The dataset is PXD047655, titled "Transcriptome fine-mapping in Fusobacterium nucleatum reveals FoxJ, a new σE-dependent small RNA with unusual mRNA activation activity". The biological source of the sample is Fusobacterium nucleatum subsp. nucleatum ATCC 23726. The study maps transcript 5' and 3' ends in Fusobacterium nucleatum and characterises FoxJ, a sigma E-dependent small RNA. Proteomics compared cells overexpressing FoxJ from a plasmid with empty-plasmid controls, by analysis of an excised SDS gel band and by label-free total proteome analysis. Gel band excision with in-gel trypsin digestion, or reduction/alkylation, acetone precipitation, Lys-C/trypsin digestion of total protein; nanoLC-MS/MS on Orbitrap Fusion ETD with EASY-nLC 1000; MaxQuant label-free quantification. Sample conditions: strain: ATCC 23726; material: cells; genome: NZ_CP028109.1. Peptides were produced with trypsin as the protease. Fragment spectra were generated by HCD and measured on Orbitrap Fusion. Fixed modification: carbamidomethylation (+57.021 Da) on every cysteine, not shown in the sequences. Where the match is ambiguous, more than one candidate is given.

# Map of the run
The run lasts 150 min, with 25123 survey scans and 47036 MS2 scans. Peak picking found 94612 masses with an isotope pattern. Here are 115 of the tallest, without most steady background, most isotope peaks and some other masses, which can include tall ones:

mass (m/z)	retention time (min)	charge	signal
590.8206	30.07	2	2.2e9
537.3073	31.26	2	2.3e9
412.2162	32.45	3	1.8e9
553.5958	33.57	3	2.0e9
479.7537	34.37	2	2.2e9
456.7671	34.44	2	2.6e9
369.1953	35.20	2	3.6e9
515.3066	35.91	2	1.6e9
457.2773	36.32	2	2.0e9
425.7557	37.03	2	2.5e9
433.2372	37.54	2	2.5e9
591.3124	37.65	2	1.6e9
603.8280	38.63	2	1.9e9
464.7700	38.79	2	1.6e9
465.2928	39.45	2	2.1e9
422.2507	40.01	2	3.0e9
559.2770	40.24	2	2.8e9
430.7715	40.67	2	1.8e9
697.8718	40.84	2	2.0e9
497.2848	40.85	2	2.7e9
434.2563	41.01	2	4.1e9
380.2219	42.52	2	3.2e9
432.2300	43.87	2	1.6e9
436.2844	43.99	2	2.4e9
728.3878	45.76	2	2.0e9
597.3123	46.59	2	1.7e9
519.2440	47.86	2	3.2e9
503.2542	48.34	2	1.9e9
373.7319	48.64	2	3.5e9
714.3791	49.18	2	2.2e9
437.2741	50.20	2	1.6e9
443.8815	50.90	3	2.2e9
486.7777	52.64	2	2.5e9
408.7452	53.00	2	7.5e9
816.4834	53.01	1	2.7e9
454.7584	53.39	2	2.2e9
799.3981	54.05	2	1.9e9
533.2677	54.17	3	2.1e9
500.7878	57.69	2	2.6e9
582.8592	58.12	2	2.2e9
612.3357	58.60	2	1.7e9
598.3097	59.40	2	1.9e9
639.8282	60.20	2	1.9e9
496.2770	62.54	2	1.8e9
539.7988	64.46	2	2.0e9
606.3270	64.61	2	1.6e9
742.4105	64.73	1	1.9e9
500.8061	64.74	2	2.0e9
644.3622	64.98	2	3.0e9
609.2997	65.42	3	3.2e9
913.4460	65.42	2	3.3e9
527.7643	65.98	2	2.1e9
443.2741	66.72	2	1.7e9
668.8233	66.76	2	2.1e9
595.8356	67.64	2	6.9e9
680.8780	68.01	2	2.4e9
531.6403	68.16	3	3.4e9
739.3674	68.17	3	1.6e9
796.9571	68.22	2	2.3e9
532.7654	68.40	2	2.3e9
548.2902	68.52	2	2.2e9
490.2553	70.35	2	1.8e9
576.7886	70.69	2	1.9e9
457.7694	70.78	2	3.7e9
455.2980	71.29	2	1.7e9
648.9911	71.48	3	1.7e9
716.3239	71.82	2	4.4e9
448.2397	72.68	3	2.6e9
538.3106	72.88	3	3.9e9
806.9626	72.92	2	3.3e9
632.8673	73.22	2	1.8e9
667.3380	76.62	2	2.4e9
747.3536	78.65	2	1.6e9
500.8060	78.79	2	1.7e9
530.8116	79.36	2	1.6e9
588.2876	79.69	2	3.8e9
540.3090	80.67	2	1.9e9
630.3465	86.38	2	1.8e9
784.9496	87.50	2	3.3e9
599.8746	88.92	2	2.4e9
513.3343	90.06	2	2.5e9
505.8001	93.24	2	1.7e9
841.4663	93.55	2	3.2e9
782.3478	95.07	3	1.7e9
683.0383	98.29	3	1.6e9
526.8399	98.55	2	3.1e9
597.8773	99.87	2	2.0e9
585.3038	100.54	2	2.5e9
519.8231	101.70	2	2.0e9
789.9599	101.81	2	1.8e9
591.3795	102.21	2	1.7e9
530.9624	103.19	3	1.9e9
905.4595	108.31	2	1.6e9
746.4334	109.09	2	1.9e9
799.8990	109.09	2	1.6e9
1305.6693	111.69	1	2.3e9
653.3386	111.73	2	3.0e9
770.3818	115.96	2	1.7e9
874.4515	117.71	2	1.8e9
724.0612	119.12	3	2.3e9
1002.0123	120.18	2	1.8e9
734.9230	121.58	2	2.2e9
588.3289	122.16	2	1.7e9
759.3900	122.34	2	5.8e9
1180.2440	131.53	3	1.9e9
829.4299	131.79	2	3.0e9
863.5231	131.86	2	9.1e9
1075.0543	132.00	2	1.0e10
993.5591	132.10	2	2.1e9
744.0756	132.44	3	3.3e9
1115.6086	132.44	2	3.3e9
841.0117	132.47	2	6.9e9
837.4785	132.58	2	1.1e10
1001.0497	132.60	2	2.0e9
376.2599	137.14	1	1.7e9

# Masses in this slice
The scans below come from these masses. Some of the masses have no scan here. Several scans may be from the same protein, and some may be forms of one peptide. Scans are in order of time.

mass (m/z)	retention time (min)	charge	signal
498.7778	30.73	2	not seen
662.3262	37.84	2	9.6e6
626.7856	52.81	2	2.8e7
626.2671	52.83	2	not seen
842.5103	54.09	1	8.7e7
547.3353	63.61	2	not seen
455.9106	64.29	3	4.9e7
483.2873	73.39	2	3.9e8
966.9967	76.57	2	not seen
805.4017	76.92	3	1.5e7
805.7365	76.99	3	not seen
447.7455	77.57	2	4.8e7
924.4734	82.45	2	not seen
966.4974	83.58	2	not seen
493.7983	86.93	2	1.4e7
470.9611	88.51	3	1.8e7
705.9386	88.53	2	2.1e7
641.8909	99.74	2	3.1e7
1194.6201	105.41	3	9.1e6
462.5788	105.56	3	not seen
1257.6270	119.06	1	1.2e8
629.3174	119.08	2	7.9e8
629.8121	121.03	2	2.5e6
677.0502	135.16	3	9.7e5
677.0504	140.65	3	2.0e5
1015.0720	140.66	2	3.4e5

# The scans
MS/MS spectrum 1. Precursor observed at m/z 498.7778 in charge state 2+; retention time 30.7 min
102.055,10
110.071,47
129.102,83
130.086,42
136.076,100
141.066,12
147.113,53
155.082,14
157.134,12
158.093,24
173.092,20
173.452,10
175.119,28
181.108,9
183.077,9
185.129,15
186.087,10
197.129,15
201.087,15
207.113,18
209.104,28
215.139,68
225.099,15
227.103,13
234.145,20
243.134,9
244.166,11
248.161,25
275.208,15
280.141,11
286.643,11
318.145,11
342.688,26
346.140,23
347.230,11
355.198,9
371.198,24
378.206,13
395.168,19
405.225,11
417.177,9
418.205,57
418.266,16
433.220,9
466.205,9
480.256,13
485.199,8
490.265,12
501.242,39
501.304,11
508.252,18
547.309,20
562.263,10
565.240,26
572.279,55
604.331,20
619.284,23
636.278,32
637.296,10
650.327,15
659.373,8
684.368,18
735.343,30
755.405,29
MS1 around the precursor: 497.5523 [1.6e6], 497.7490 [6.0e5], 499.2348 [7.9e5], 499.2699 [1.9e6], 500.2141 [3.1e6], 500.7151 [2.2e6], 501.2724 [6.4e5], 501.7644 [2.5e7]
What each peak is: 147.113: y1 | 234.145: y2 | 347.230: y3 | 604.331: y6 | 371.198: y7(2+) | 185.129: b2 | 650.327: b7 | 129.102: y1-H2O | 130.086: y1-NH3 | 157.134: a2 | 490.265: precursor-NH3(2+) | 110.071: imm. H
Top hit: IAAHAADISK
Confidence: confident, 98%
Source protein: Phosphomethylpyrimidine synthase (thiC, Q8RI60)
Likely co-fragmented peptide: EIAHEGITK, charge 2, m/z 499.27; its peaks: 243.134: b2 | 248.161: y2 | 418.266: y4 | 547.309: y5 | 637.296: b6 | 684.368: y6 | 755.405: y7

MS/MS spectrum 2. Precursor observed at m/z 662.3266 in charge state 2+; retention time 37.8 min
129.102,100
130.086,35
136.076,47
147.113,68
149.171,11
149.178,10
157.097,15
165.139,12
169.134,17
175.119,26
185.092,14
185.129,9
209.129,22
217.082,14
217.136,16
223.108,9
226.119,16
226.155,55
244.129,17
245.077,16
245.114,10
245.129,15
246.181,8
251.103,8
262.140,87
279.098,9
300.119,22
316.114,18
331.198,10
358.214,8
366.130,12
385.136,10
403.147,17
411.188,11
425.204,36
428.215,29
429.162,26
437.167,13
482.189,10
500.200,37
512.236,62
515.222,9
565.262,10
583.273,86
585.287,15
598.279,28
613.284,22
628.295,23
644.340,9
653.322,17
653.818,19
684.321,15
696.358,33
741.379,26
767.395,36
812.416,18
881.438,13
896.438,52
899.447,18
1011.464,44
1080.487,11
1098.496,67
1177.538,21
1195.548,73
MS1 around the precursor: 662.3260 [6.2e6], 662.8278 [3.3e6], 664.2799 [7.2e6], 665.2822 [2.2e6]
What each peak is: 147.113: y1 | 262.140: y2 | 425.204: y3 | 512.236: y4 | 583.273: y5 | 696.358: y6 | 767.395: y7 | 896.438: y8 | 1011.464: y9 | 1098.496: y10 | 1195.548: y11 | 598.279: y11(2+) | 226.155: b2 | 428.215: b4 | 628.295: b6 | 741.379: b7 | 812.416: b8 | 899.447: b9 | 1177.538: b11 | 129.102: y1-H2O | 130.086: y1-NH3 | 244.129: y2-H2O | 245.114: y2-NH3 | 565.262: y5-H2O | 1080.487: y10-H2O | 209.129: b2-NH3 | 411.188: b4-NH3 | 881.438: b9-H2O | 653.322: precursor-H2O(2+) | 653.818: precursor-NH3(2+) | 157.097: internal PS-CO | 185.092: internal PS | 185.129: internal AI | 217.082: internal DE-CO | 223.108: internal SY-CO | 245.077: internal DE | 251.103: internal SY | 279.098: internal YD | 300.119: internal PSD | 316.114: internal DEA | 366.130: internal SYD | 403.147: internal SDEA | 429.162: internal PSDE | 437.167: internal ASYD | 500.200: internal PSDEA | 613.284: internal PSDEAI | 136.076: imm. Y
Top hit: KPSDEAIASYDK
Confidence: confident, 99%
Source protein: D-galactose/methyl-galactoside binding periplasmic protein MglB (mglB, D5RD12)

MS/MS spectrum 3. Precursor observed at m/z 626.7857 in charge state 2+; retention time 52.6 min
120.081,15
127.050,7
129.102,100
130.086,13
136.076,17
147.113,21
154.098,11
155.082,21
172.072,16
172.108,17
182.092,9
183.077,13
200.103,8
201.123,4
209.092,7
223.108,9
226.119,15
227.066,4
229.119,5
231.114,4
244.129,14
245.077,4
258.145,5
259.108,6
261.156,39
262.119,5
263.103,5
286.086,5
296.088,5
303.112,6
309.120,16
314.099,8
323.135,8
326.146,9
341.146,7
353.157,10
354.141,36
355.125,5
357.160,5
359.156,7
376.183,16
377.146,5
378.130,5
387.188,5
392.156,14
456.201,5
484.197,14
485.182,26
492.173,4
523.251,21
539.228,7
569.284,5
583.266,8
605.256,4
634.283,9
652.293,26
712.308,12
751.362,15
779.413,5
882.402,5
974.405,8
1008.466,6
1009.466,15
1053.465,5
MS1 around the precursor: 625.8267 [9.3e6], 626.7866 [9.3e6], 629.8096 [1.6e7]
What each peak is: 147.113: y1 | 261.156: y2 | 376.183: y3 | 523.251: y4 | 652.293: y5 | 751.362: y6 | 882.402: y7 | 1053.465: y9 | 200.103: b2 | 129.102: y1-H2O | 130.086: y1-NH3 | 244.129: y2-NH3 | 359.156: y3-NH3 | 634.283: y5-H2O | 182.092: b2-H2O | 183.077: b2-NH3 | 353.157: b4-H2O | 354.141: b4-NH3 | 484.197: b5-H2O | 485.182: b5-NH3 | 583.266: b6-H2O | 712.308: b7-H2O | 974.405: b9-H2O | 172.108: a2 | 172.072: internal GN | 201.123: internal VE-CO | 229.119: internal VE | 231.114: internal MV | 263.103: internal FD | 303.112: internal GNM | 377.146: internal FDN | 120.081: imm. F
Top hit: QAGNMVEFDNK
Confidence: confident, 99%
Source protein: Membrane protein (tctA, D5RCY5)

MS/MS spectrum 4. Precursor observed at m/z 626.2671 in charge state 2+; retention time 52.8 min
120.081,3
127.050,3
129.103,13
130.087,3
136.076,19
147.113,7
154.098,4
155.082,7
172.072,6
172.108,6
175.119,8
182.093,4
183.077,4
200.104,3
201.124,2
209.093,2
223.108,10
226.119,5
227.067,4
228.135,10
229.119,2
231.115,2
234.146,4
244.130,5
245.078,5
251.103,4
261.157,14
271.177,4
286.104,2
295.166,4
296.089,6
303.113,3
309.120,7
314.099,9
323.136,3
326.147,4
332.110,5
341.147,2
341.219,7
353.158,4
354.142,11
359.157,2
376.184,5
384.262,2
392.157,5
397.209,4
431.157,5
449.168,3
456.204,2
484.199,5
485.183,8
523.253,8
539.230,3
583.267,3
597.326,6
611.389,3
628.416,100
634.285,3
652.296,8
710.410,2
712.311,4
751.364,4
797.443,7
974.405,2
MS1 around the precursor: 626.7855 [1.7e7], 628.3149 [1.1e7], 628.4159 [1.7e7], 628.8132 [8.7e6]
Against scan 3, the neutral mass is about 1.04 Da lighter. Shared peaks include scan 3's y1, y2, y3, y4, y5 and y6.
What each peak is: 147.113: y1 | 261.157: y2 | 376.184: y3 | 523.253: y4 | 652.296: y5 | 751.364: y6 | 183.077: b2 | 354.142: b4 | 129.103: y1-H2O | 130.087: y1-NH3 | 244.130: y2-NH3 | 359.157: y3-NH3 | 634.285: y5-H2O | 155.082: a2 | 326.147: a4 | 120.081: imm. F
Top hit: [-17.0265]-QAGNM[+15.9949]VEFDNK
Confidence: confident, 99%
Source protein: Membrane protein (tctA, D5RCY5)

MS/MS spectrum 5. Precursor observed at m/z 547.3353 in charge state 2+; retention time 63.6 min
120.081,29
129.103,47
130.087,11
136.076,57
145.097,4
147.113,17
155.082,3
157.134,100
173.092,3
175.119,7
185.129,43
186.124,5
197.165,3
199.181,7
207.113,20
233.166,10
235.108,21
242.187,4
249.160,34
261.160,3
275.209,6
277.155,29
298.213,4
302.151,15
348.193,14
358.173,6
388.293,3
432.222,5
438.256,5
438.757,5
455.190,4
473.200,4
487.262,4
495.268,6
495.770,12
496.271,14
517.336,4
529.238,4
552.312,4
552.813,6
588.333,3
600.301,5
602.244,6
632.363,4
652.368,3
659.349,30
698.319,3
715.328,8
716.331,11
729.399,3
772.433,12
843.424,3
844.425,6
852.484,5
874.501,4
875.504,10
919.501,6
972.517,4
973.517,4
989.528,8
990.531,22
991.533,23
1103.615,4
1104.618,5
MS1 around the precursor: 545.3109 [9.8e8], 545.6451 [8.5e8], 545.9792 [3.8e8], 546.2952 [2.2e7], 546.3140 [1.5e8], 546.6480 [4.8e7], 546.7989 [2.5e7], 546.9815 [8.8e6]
What each peak is: 147.113: y1 | 652.368: y6 | 852.484: y8 | 242.187: b2 | 129.103: y1-H2O | 130.087: y1-NH3 | 136.076: imm. Y
Top hit: KLSIGLTAYK
Confidence: unlikely, 15%
Alternatives: KISIGLTAYK [unlikely, 15%]; none of these [likely, 70%]
Source protein: D-galactose/methyl-galactoside binding periplasmic protein MglB (mglB, D5RD12), if the peptide is right

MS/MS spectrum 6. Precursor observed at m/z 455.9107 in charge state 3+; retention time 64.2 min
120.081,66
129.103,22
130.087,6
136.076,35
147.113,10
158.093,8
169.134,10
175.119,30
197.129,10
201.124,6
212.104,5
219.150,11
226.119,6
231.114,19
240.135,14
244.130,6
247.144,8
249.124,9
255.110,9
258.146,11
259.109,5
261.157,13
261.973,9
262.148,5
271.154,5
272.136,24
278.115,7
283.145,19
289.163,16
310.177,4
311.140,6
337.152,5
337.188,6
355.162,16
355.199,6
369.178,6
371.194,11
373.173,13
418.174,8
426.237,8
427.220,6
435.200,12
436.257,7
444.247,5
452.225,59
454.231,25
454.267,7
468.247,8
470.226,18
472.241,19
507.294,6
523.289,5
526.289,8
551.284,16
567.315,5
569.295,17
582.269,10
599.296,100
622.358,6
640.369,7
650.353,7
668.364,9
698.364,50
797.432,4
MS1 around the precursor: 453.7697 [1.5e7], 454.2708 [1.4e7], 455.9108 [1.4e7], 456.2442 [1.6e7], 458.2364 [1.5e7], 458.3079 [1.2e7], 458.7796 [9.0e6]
What each peak is: 175.119: y1 | 289.163: y2 | 452.225: y3 | 599.296: y4 | 698.364: y5 | 797.432: y6 | 258.146: b2 | 373.173: b3 | 472.241: b4 | 569.295: b5 | 668.364: b6 | 158.093: y1-NH3 | 271.154: y2-H2O | 272.136: y2-NH3 | 435.200: y3-NH3 | 582.269: y4-NH3 | 240.135: b2-H2O | 355.162: b3-H2O | 454.231: b4-H2O | 551.284: b5-H2O | 650.353: b6-H2O | 444.247: a4 | 640.369: a6 | 169.134: internal VP-CO | 197.129: internal VP | 219.150: internal VF-CO | 244.130: internal KD | 247.144: internal VF | 278.115: internal YN | 283.145: internal FY-CO | 311.140: internal FY | 120.081: imm. F | 136.076: imm. Y
Top hit: EKDVPVVFYNR
Confidence: confident, 99%
Source protein: D-galactose/methyl-galactoside binding periplasmic protein MglB (mglB, D5RD12)

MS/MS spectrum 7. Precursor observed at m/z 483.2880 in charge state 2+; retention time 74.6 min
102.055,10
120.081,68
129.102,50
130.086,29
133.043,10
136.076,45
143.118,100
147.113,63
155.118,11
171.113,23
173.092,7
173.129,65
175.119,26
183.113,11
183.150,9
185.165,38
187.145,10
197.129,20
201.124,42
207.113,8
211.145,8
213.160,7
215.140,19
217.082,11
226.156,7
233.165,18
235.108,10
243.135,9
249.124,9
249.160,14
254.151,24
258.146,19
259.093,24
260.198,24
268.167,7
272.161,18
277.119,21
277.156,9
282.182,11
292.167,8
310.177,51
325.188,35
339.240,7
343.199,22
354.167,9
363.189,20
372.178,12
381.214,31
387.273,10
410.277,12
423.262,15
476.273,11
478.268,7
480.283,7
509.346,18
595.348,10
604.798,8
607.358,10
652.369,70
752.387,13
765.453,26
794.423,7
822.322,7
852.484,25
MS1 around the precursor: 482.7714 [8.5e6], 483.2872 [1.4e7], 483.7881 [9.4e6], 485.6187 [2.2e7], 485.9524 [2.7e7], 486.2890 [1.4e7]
What each peak is: 147.113: y1 | 310.177: y2 | 381.214: y3 | 595.348: y5 | 652.369: y6 | 765.453: y7 | 852.484: y8 | 201.124: b2 | 129.102: y1-H2O | 130.086: y1-NH3 | 292.167: y2-H2O | 183.113: b2-H2O | 173.129: a2 | 254.151: internal GLT-H2O | 258.146: internal SIG | 272.161: internal GLT | 343.199: internal GLTA | 136.076: imm. Y
Top hit: LSIGLTAYK
Confidence: possible, 50%
Alternatives: ISIGLTAYK [possible, 50%]
Source protein: D-galactose/methyl-galactoside binding periplasmic protein MglB (mglB, D5RD12)

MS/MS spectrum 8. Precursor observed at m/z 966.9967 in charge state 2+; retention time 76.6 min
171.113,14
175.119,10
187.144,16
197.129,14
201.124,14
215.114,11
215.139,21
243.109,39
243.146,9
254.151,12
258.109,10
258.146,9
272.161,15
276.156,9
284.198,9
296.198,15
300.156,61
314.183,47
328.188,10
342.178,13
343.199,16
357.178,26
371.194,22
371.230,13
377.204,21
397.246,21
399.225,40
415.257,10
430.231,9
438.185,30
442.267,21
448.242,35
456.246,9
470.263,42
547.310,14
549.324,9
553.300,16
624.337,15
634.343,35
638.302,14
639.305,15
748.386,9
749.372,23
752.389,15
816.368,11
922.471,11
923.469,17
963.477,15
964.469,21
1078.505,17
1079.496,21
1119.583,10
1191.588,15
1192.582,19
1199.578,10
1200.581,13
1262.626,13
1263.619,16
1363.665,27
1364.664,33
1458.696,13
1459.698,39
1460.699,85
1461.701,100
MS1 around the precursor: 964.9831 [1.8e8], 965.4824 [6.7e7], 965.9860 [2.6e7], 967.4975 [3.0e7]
What each peak is: 276.156: y2 | 377.204: y3 | 448.242: y4 | 547.310: y5 | 634.343: y6 | 748.386: y7 | 963.477: y9 | 1078.505: y10 | 1191.588: y11 | 1262.626: y12 | 1363.665: y13 | 300.156: b3 | 399.225: b4 | 470.263: b5 | 258.146: y2-H2O | 430.231: y4-H2O | 922.471: y18-NH3(2+) | 272.161: a3 | 371.230: a4 | 442.267: a5 | 284.198: internal IVA | 328.188: internal DIV | 343.199: internal AVTA | 1192.582: y11+i | 1263.619: y12+i | 1364.664: y13+i
Top hit: ADIVAVTAIDSQNSVATEK selected as M+1
Confidence: likely, 80%
Alternatives: none of these [unlikely, 20%]
Source protein: D-galactose/methyl-galactoside binding periplasmic protein MglB (mglB, D5RD12), if the peptide is right

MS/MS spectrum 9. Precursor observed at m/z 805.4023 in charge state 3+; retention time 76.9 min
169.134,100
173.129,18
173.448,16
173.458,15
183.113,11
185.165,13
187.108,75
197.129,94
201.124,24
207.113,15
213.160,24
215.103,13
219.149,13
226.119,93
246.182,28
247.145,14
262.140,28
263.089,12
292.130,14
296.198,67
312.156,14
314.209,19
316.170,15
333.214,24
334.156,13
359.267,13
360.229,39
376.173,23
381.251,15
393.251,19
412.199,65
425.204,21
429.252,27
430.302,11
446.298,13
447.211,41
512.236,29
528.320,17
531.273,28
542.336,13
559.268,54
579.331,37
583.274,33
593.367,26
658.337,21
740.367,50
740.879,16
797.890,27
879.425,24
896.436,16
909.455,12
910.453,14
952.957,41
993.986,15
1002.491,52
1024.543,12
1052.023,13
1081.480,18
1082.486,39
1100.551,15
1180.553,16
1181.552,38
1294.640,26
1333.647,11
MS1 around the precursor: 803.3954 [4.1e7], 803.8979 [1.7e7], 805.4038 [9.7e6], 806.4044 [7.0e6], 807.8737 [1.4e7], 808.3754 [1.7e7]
Against scan 2, this peptide measures about 1090.55 Da heavier. Recurring here: scan 2's y2, y3, y4, y5 and y8.
What each peak is: 262.140: y2 | 425.204: y3 | 512.236: y4 | 583.274: y5 | 896.436: y8 | 797.890: y14(2+) | 879.425: y15(2+) | 952.957: y16(2+) | 1002.491: y17(2+) | 1052.023: y18(2+) | 1100.551: y19(2+) | 215.103: b2 | 312.156: b3 | 1081.480: y10-NH3 | 993.986: y17-NH3(2+) | 187.108: a2 | 296.198: internal VPV
Top hit: DVPVVFYN[+0.9840]RKPSDEAIASYDK
Confidence: probable, 90%
Source protein: D-galactose/methyl-galactoside binding periplasmic protein MglB (mglB, D5RD12)

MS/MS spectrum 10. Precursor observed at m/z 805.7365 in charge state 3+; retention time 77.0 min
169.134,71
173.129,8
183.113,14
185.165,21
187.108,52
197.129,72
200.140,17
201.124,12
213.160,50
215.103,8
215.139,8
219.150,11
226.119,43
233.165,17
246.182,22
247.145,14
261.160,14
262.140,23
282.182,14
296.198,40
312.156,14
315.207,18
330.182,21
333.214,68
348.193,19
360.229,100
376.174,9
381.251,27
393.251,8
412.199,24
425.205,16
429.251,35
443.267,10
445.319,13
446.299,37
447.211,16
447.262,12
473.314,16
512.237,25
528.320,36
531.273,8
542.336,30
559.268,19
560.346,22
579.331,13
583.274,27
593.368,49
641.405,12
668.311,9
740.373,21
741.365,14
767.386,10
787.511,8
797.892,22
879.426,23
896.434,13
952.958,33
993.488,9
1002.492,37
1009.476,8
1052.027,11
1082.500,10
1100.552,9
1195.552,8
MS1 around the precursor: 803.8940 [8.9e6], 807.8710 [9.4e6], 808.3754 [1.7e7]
What each peak is: 262.140: y2 | 425.205: y3 | 512.237: y4 | 583.274: y5 | 896.434: y8 | 1195.552: y11 | 740.373: y13(2+) | 797.892: y14(2+) | 879.426: y15(2+) | 952.958: y16(2+) | 1002.492: y17(2+) | 1052.027: y18(2+) | 1100.552: y19(2+) | 215.103: b2 | 312.156: b3 | 993.488: y17-H2O(2+) | 187.108: a2 | 296.198: internal VPV | 443.267: internal PVVF
Top hit: DVPVVFYN[+0.9840]RKPSDEAIASYDK selected as M+1
Confidence: probable, 90%
Source protein: D-galactose/methyl-galactoside binding periplasmic protein MglB (mglB, D5RD12)

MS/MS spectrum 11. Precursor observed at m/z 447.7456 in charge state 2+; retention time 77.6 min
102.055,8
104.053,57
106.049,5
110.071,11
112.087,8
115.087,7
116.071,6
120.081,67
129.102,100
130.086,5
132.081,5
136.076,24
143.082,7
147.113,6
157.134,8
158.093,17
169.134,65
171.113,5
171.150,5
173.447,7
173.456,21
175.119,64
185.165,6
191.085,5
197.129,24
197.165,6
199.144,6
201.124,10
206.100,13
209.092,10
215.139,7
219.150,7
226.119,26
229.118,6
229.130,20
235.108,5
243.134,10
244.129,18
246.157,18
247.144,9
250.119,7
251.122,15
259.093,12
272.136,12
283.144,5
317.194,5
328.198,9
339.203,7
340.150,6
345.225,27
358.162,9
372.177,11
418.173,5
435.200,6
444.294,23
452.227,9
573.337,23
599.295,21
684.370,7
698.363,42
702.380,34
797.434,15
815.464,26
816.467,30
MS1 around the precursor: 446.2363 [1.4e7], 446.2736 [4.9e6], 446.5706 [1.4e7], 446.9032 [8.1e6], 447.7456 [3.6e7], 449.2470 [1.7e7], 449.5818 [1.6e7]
Relative to scan 6, this peptide measures about 471.23 Da lighter. Recurring here: scan 6's y1, y3, y4, y5 and y6. Moved by the same mass: that scan's b6 to 197.129 (b2 here).
What each peak is: 175.119: y1 | 452.227: y3 | 599.295: y4 | 698.363: y5 | 797.434: y6 | 197.129: b2 | 158.093: y1-NH3 | 272.136: y2-NH3 | 435.200: y3-NH3 | 169.134: a2 | 112.087: imm. R-NH3 | 120.081: imm. F | 136.076: imm. Y
Top hit: PVVFYNR
Confidence: confident, 99%
Source protein: D-galactose/methyl-galactoside binding periplasmic protein MglB (mglB, D5RD12)

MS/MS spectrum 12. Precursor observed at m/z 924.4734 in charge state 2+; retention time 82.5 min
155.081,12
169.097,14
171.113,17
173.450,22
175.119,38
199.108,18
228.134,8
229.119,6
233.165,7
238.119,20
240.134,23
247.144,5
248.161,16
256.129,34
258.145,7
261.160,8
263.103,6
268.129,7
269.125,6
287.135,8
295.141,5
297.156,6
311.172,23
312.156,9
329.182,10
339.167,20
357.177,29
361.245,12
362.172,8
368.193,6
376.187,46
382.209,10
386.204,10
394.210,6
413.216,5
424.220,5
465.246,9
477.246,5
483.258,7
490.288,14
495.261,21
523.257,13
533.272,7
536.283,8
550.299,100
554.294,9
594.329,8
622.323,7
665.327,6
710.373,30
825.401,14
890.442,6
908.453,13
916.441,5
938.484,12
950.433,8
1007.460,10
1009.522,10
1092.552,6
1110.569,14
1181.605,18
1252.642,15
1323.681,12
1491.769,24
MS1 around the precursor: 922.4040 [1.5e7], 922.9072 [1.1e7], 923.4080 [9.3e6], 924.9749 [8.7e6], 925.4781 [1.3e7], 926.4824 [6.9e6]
What each peak is: 248.161: y2 | 361.245: y3 | 490.288: y4 | 710.373: y6 | 825.401: y7 | 938.484: y8 | 1009.522: y9 | 1110.569: y10 | 1181.605: y11 | 1252.642: y12 | 1323.681: y13 | 1491.769: y15 | 199.108: b2 | 256.129: b3 | 357.177: b4 | 1092.552: y10-H2O | 238.119: b3-H2O | 339.167: b4-H2O | 171.113: a2 | 228.134: a3 | 329.182: a4 | 240.134: internal PAA | 311.172: internal PAAA | 382.209: internal PAAAA | 424.220: internal PGTPA | 483.258: internal PAAAAT | 495.261: internal PGTPAA
Top hit: TPGTPAAAATAIDGYELTK
Confidence: confident, 99%
Source protein: Membrane protein (tctA, D5RCY5)

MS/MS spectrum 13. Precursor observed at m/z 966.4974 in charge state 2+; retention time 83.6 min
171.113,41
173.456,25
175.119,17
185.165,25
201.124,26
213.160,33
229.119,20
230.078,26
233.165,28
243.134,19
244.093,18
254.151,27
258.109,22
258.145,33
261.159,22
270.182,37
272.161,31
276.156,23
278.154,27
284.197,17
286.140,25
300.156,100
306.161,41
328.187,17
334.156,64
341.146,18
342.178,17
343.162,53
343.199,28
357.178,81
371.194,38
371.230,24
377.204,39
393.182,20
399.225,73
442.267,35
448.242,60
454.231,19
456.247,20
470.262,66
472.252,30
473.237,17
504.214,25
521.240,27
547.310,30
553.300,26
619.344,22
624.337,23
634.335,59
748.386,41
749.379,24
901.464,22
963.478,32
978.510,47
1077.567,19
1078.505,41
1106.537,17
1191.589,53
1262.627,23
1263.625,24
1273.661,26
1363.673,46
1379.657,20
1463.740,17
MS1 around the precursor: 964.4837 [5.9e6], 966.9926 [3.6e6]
What each peak is: 276.156: y2 | 377.204: y3 | 448.242: y4 | 547.310: y5 | 748.386: y7 | 963.478: y9 | 1078.505: y10 | 1191.589: y11 | 1262.627: y12 | 1363.673: y13 | 300.156: b3 | 399.225: b4 | 470.262: b5 | 258.145: y2-H2O | 473.237: y9-H2O(2+) | 272.161: a3 | 371.230: a4 | 442.267: a5 | 270.182: internal VAV | 284.197: internal IVA | 328.187: internal DIV | 343.199: internal AVTA | 1263.625: y12+i
Top hit: ADIVAVTAIDSQNSVATEK
Confidence: confident, 99%
Source protein: D-galactose/methyl-galactoside binding periplasmic protein MglB (mglB, D5RD12)

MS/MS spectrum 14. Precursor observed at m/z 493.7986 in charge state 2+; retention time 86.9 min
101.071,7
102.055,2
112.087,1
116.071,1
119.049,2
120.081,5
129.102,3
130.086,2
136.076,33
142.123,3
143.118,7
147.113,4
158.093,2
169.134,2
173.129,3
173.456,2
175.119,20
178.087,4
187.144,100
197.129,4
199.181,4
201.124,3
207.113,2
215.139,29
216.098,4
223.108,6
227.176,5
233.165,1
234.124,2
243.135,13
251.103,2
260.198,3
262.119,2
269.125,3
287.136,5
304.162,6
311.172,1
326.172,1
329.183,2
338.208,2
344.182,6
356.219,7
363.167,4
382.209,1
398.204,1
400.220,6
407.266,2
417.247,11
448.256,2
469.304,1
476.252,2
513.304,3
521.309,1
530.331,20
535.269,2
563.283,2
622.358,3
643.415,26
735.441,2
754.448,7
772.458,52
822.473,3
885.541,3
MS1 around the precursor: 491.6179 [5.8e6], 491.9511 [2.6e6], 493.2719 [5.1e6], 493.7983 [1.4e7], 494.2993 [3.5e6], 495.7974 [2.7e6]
What each peak is: 175.119: y1 | 304.162: y2 | 417.247: y3 | 530.331: y4 | 643.415: y5 | 772.458: y6 | 885.541: y7 | 215.139: b2 | 344.182: b3 | 158.093: y1-NH3 | 287.136: y2-NH3 | 400.220: y3-NH3 | 513.304: y4-NH3 | 754.448: y6-H2O | 197.129: b2-H2O | 326.172: b3-H2O | 187.144: a2 | 199.181: internal IL-CO | 227.176: internal IL | 243.135: internal LE | 338.208: internal LEI-H2O | 356.219: internal LEI | 469.304: internal LEIL | 102.055: imm. E | 112.087: imm. R-NH3
Top hit: TLEILLER
Confidence: confident, 99%
Source protein: Small ribosomal subunit biogenesis GTPase RsgA (rsgA, Q8R685)

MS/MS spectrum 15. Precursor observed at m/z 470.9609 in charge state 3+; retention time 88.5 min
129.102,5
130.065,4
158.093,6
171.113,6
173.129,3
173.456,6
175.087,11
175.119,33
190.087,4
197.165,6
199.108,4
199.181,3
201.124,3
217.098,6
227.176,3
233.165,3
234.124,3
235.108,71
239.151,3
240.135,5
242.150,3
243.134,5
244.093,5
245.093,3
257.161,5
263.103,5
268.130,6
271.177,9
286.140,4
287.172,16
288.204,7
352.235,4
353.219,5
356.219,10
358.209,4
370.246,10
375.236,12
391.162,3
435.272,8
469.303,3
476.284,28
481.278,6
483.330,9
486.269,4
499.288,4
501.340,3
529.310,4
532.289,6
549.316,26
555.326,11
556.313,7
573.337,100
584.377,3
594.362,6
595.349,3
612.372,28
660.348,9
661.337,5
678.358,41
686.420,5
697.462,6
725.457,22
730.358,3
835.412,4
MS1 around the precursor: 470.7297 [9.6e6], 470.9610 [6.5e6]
What each peak is: 175.119: y1 | 288.204: y2 | 375.236: y3 | 476.284: y4 | 573.337: y5 | 287.172: y5(2+) | 686.420: y6 | 257.161: b2 | 370.246: b3 | 483.330: b4 | 612.372: b5 | 725.457: b6 | 158.093: y1-NH3 | 271.177: y2-NH3 | 358.209: y3-NH3 | 555.326: y5-H2O | 556.313: y5-NH3 | 239.151: b2-H2O | 240.135: b2-NH3 | 352.235: b3-H2O | 353.219: b3-NH3 | 233.165: b4-H2O(2+) | 594.362: b5-H2O | 595.349: b5-NH3 | 584.377: a5 | 697.462: a6 | 171.113: internal PT-CO | 173.129: internal SL-CO | 199.108: internal PT | 199.181: internal IL-CO | 201.124: internal SL | 227.176: internal IL | 242.150: internal QI | 243.134: internal LE | 268.130: internal PTS-H2O | 286.140: internal PTS | 356.219: internal ILE | 469.303: internal ILEI
Top hit: KQILEILPTSLR
Confidence: confident, 99%
Source protein: Membrane protein (tctA, D5RCY5)

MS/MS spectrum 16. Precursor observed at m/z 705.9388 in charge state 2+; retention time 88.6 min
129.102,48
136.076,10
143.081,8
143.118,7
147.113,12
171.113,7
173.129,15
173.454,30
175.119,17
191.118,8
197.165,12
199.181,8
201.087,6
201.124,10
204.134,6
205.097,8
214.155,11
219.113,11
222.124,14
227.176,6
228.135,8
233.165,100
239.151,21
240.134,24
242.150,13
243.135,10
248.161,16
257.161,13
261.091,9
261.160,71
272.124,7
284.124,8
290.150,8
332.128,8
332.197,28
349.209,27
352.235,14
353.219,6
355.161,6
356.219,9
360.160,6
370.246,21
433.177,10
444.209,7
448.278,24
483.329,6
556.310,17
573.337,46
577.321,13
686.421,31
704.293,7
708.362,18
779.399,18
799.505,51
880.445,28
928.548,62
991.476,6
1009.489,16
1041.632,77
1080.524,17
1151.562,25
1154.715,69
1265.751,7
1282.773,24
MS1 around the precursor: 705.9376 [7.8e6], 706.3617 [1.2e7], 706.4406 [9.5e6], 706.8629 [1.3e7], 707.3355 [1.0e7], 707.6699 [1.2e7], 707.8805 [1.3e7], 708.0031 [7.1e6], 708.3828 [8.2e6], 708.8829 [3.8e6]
Same neutral mass as scan 15, in a different charge state and at about the same time. The peaks in common include that scan's b2, b3, b4, y1, y5 and y6.
What each peak is: 175.119: y1 | 573.337: y5 | 686.421: y6 | 799.505: y7 | 928.548: y8 | 1041.632: y9 | 1154.715: y10 | 1282.773: y11 | 257.161: b2 | 370.246: b3 | 483.329: b4 | 556.310: y5-NH3 | 1265.751: y11-NH3 | 239.151: b2-H2O | 240.134: b2-NH3 | 352.235: b3-H2O | 353.219: b3-NH3 | 173.129: internal SL-CO | 199.181: internal IL-CO | 201.124: internal SL | 214.155: internal QI-CO | 227.176: internal IL | 242.150: internal QI | 243.135: internal LE | 356.219: internal ILE
Top hit: KQILEILPTSLR
Confidence: confident, 99%
Source protein: Membrane protein (tctA, D5RCY5)
Likely co-fragmented peptide: LFAAETAMEVTTK, charge 2, m/z 706.36; its peaks: 147.113: y1 | 248.161: y2 | 261.160: b2 | 332.197: b3 | 349.209: y3 | 448.278: y4 | 577.321: y5 | 708.362: y6 | 779.399: y7 | 880.445: y8 | 1009.489: y9 | 1080.524: y10 | 1151.562: y11

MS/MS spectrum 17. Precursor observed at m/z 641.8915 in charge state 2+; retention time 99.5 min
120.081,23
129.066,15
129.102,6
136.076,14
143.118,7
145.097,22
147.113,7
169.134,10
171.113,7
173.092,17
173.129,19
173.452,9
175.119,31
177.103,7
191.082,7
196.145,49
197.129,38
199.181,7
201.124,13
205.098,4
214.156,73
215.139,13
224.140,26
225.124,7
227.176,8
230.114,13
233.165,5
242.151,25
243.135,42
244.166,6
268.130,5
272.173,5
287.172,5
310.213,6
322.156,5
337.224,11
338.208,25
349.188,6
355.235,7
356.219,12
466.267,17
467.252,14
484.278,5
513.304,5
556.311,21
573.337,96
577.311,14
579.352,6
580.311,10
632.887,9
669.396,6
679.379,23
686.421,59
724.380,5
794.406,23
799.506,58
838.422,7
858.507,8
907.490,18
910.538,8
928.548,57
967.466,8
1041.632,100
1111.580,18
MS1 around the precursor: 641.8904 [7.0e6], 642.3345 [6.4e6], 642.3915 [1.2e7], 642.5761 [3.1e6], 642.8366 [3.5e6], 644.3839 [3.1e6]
Relative to scan 15, this peptide measures about 128.09 Da lighter. The peaks in common include scan 15's y1, y5, y5(2+) and y6. Shifted by that mass: scan 15's b3 to 242.151 (b2 here), b4 to 355.235 (b3 here), b5 to 484.278 (b4 here).
What each peak is: 175.119: y1 | 573.337: y5 | 287.172: y5(2+) | 686.421: y6 | 799.506: y7 | 928.548: y8 | 1041.632: y9 | 242.151: b2 | 355.235: b3 | 484.278: b4 | 556.311: y5-NH3 | 669.396: y6-NH3 | 910.538: y8-H2O | 224.140: b2-H2O | 225.124: b2-NH3 | 337.224: b3-H2O | 338.208: b3-NH3 | 466.267: b4-H2O | 467.252: b4-NH3 | 579.352: b5-H2O | 214.156: a2 | 632.887: precursor-H2O(2+) | 173.129: internal SL-CO | 199.181: internal IL-CO | 201.124: internal SL | 215.139: internal LE-CO | 227.176: internal IL | 243.135: internal LE | 356.219: internal ILE
Top hit: QILEILPTSLR
Confidence: confident, 99%
Source protein: Membrane protein (tctA, D5RCY5)

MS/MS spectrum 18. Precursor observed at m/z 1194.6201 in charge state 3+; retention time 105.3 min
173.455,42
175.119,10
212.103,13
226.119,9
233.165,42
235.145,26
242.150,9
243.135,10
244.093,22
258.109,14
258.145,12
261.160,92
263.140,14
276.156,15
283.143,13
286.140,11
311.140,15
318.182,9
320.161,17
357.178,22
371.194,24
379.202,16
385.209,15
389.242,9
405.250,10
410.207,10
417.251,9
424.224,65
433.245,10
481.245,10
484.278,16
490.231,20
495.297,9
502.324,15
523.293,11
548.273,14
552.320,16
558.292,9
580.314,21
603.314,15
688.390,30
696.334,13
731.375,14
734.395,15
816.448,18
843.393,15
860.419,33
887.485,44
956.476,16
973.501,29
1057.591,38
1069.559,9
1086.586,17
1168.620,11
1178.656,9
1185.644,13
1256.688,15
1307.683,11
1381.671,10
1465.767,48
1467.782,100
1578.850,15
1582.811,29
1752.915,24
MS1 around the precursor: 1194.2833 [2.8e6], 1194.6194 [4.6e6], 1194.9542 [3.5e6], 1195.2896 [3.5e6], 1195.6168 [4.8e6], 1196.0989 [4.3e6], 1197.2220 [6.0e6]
What each peak is: 276.156: y2 | 389.242: y3 | 502.324: y4 | 688.390: y6 | 816.448: y7 | 887.485: y8 | 1057.591: y10 | 1185.644: y11 | 1256.688: y12 | 1467.782: y14 | 734.395: y14(2+) | 1582.811: y15 | 1752.915: y17 | 371.194: b7(2+) | 258.145: y2-H2O | 1168.620: y11-NH3 | 410.207: b4-H2O | 242.150: internal GIA | 283.143: internal PNA | 286.140: internal GID | 320.161: internal YVG | 385.209: internal EAIA | 424.224: internal LFY | 433.245: internal YVGI | 523.293: internal LFYV | 552.320: internal KLFY
Top hit: KPSDEAIASYDKLFYVGIDPNAQGIAQGELIEK selected as M+2
Confidence: probable, 90%
Source protein: D-galactose/methyl-galactoside binding periplasmic protein MglB (mglB, D5RD12)

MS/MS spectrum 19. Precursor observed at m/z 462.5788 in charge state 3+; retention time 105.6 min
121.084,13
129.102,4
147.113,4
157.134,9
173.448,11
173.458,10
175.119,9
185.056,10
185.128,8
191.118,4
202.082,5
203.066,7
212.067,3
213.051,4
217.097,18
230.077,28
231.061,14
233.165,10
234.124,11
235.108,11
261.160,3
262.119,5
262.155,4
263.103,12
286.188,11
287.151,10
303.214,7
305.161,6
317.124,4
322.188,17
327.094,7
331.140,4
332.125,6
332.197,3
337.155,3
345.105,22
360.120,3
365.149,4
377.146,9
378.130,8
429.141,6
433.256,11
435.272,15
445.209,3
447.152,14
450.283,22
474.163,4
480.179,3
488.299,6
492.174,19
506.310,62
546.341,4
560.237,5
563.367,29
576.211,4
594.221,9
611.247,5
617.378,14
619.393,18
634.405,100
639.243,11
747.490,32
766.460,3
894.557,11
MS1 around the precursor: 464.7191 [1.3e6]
What each peak is: 147.113: y1 | 303.214: y2 | 450.283: y3 | 563.367: y4 | 634.405: y5 | 747.490: y6 | 894.557: y7 | 263.103: b2 | 378.130: b3 | 492.174: b4 | 639.243: b5 | 129.102: y1-H2O | 286.188: y2-NH3 | 433.256: y3-NH3 | 546.341: y4-NH3 | 617.378: y5-NH3 | 360.120: b3-H2O | 474.163: b4-H2O | 235.108: a2 | 611.247: a5 | 157.134: internal IA-CO | 185.128: internal IA | 202.082: internal DN-CO | 203.066: internal DD-CO | 230.077: internal DN | 231.061: internal DD | 233.165: internal FI-CO | 234.124: internal NF-CO | 261.160: internal FI | 262.119: internal NF | 332.197: internal FIA | 345.105: internal DDN | 377.146: internal DNF | 488.299: internal ALFR
Top hit: FDDNFIALFRK
Confidence: confident, 99%
Source protein: D-galactose/methyl-galactoside binding periplasmic protein MglB (mglB, D5RD12)

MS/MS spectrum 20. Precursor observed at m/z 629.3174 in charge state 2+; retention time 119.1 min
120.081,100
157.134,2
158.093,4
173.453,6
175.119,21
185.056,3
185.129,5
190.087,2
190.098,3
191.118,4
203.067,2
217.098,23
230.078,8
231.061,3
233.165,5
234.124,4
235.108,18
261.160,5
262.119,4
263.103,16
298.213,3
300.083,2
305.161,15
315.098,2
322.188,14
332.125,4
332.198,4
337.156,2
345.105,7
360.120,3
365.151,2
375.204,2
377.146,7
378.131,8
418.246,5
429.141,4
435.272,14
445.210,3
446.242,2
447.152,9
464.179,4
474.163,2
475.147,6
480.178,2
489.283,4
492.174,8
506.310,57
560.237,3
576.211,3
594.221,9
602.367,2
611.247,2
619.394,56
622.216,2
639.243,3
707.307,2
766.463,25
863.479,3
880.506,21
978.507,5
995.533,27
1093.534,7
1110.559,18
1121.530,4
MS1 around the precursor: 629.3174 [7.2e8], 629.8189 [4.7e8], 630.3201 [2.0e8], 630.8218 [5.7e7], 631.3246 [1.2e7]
Compared with scan 19, this peptide measures about 128.09 Da lighter. Recurring here: that scan's b2, b3, b4 and b5. Shifted by that mass: scan 19's y2 to 175.119 (y1 here), y3 to 322.188 (y2 here), y4 to 435.272 (y3 here), y5 to 506.310 (y4 here), y6 to 619.394 (y5 here).
What each peak is: 175.119: y1 | 322.188: y2 | 435.272: y3 | 506.310: y4 | 619.394: y5 | 766.463: y6 | 880.506: y7 | 995.533: y8 | 1110.559: y9 | 263.103: b2 | 378.131: b3 | 492.174: b4 | 639.243: b5 | 158.093: y1-NH3 | 305.161: y2-NH3 | 418.246: y3-NH3 | 489.283: y4-NH3 | 602.367: y5-NH3 | 863.479: y7-NH3 | 978.507: y8-NH3 | 1093.534: y9-NH3 | 360.120: b3-H2O | 474.163: b4-H2O | 475.147: b4-NH3 | 622.216: b5-NH3 | 235.108: a2 | 464.179: a4 | 611.247: a5 | 157.134: internal IA-CO | 185.129: internal IA | 203.067: internal DD-CO | 230.078: internal DN | 231.061: internal DD | 233.165: internal FI-CO | 234.124: internal NF-CO | 261.160: internal FI | 262.119: internal NF | 298.213: internal IAL | 332.198: internal FIA | 345.105: internal DDN | 375.204: internal NFI | 377.146: internal DNF | 446.242: internal NFIA | 120.081: imm. F
Top hit: FDDNFIALFR
Confidence: confident, 99%
Source protein: D-galactose/methyl-galactoside binding periplasmic protein MglB (mglB, D5RD12)

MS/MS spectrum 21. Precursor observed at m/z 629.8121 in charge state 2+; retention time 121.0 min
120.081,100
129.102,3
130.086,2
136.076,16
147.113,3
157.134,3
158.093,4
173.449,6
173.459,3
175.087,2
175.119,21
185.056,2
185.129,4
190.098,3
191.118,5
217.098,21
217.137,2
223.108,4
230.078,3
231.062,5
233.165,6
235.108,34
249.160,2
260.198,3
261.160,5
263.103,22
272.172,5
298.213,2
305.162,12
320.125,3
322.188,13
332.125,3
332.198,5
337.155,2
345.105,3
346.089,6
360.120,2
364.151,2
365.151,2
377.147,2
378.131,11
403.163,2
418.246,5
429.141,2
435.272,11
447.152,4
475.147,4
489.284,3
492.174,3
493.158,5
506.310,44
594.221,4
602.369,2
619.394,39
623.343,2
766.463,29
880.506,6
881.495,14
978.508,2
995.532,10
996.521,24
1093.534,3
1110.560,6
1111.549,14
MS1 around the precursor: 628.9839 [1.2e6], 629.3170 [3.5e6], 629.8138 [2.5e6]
Compared with scan 20, this peptide measures about 0.99 Da heavier. Shared peaks include that scan's b2, b3, y1, y2, y3, y4, y5 and y6. Moved by the same mass: that scan's b4 to 493.158, y7 to 881.495, y8 to 996.521, y9 to 1111.549.
What each peak is: 175.119: y1 | 322.188: y2 | 435.272: y3 | 506.310: y4 | 619.394: y5 | 766.463: y6 | 881.495: y7 | 996.521: y8 | 1111.549: y9 | 263.103: b2 | 378.131: b3 | 493.158: b4 | 158.093: y1-NH3 | 305.162: y2-NH3 | 418.246: y3-NH3 | 489.284: y4-NH3 | 602.369: y5-NH3 | 978.508: y8-H2O | 1093.534: y9-H2O | 360.120: b3-H2O | 475.147: b4-H2O | 235.108: a2 | 157.134: internal IA-CO | 185.129: internal IA | 231.062: internal DD | 233.165: internal FI-CO | 261.160: internal FI | 298.213: internal IAL | 332.198: internal FIA | 346.089: internal DDN[+0.9840] | 120.081: imm. F
Top hit: FDDN[+0.9840]FIALFR
Confidence: likely, 75%
Alternatives: FDDNFIALFR selected as M+1 [unlikely, 20%]
Source protein: D-galactose/methyl-galactoside binding periplasmic protein MglB (mglB, D5RD12)

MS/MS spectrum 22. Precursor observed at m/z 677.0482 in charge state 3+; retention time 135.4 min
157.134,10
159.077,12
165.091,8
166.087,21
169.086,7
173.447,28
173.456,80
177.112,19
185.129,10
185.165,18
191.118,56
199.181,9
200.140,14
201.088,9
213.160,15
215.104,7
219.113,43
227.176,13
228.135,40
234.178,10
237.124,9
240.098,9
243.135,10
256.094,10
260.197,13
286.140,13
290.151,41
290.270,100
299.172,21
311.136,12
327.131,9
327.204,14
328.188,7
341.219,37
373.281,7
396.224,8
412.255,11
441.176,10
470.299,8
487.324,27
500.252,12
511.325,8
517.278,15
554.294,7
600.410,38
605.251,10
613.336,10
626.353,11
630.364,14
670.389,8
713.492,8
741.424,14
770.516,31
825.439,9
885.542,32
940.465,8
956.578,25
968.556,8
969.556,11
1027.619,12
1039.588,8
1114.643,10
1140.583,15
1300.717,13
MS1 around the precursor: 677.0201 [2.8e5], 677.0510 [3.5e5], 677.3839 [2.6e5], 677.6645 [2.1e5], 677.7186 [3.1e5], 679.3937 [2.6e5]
What each peak is: 260.197: y2 | 373.281: y3 | 487.324: y4 | 600.410: y5 | 713.492: y6 | 770.516: y7 | 885.542: y8 | 956.578: y9 | 1027.619: y10 | 1114.643: y11 | 1300.717: y13 | 219.113: b2 | 290.151: b3 | 517.278: b5 | 630.364: b6 | 470.299: y4-NH3 | 500.252: b5-NH3 | 613.336: b6-NH3 | 191.118: a2 | 286.140: internal VDA | 299.172: internal AIN | 327.204: internal NLV | 328.188: internal LVD | 341.219: internal INL | 412.255: internal AINL
Top hit: AFAINLVDASAADGIINLLK
Confidence: confident, 99%
Source protein: D-galactose/methyl-galactoside binding periplasmic protein MglB (mglB, D5RD12)

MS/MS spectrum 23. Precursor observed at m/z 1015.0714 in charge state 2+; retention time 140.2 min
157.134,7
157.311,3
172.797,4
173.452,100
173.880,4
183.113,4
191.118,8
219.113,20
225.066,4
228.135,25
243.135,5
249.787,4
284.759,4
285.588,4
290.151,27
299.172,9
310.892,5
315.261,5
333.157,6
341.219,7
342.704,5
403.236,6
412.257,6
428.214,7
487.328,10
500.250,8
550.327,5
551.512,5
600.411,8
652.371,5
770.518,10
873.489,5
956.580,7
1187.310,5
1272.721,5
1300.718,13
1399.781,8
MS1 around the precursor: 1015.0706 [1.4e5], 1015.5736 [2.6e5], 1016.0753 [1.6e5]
Same neutral mass as scan 22, in a different charge state, but 5 min later. Recurring here: that scan's b2, b3, y4, y5, y7, y9 and y13.
What each peak is: 487.328: y4 | 600.411: y5 | 770.518: y7 | 956.580: y9 | 1300.718: y13 | 1399.781: y14 | 219.113: b2 | 290.151: b3 | 403.236: b4 | 500.250: b5-NH3 | 191.118: a2 | 299.172: internal AIN | 341.219: internal INL | 412.257: internal AINL
Top hit: AFAINLVDASAADGIINLLK
Confidence: probable, 90%
Source protein: D-galactose/methyl-galactoside binding periplasmic protein MglB (mglB, D5RD12)

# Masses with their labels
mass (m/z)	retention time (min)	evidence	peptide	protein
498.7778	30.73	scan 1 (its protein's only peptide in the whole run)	IAAHAADISK	thiC (rests on one peptide)
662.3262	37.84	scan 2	KPSDEAIASYDK	mglB
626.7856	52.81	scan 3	QAGNMVEFDNK	tctA
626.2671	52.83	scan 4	[-17.0265]-QAGNM[+15.9949]VEFDNK	tctA
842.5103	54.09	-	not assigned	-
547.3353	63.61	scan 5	KLSIGLTAYK (only a guess)	mglB, if the peptide is right
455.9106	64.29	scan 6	EKDVPVVFYNR	mglB
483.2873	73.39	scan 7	LSIGLTAYK (I or L uncertain)	mglB
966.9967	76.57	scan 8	ADIVAVTAIDSQNSVATEK selected as M+1 (uncertain)	mglB, if the peptide is right
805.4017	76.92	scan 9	DVPVVFYN[+0.9840]RKPSDEAIASYDK	mglB
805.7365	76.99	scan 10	DVPVVFYN[+0.9840]RKPSDEAIASYDK selected as M+1	mglB
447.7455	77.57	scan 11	PVVFYNR	mglB
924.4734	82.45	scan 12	TPGTPAAAATAIDGYELTK	tctA
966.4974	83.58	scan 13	ADIVAVTAIDSQNSVATEK	mglB
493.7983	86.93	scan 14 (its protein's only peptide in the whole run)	TLEILLER	rsgA (rests on one peptide)
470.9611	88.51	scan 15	KQILEILPTSLR	tctA
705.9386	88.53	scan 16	KQILEILPTSLR	tctA
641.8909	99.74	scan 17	QILEILPTSLR	tctA
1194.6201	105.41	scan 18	KPSDEAIASYDKLFYVGIDPNAQGIAQGELIEK selected as M+2	mglB
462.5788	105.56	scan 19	FDDNFIALFRK	mglB
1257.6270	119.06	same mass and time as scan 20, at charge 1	FDDNFIALFR	mglB
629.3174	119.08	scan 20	FDDNFIALFR	mglB
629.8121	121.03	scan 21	FDDN[+0.9840]FIALFR (uncertain)	mglB
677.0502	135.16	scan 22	AFAINLVDASAADGIINLLK	mglB
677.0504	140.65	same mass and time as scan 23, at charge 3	AFAINLVDASAADGIINLLK	mglB
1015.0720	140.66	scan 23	AFAINLVDASAADGIINLLK	mglB

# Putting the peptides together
- Scans 2, 6, 7, 9, 10, 11, 13, 18, 19, 20, 21, 22 and 23: 10 peptides of D-galactose/methyl-galactoside binding periplasmic protein MglB (mglB, D5RD12). These scans cover residues 37-56, 66-84 and 97-160 of its 341 residues. Scans 5 and 8 may belong here too.
- Scans 3, 4, 12, 15, 16 and 17: 4 peptides of Membrane protein (tctA, D5RCY5). These scans cover residues 81-99, 226-236 and 242-253 of its 494 residues.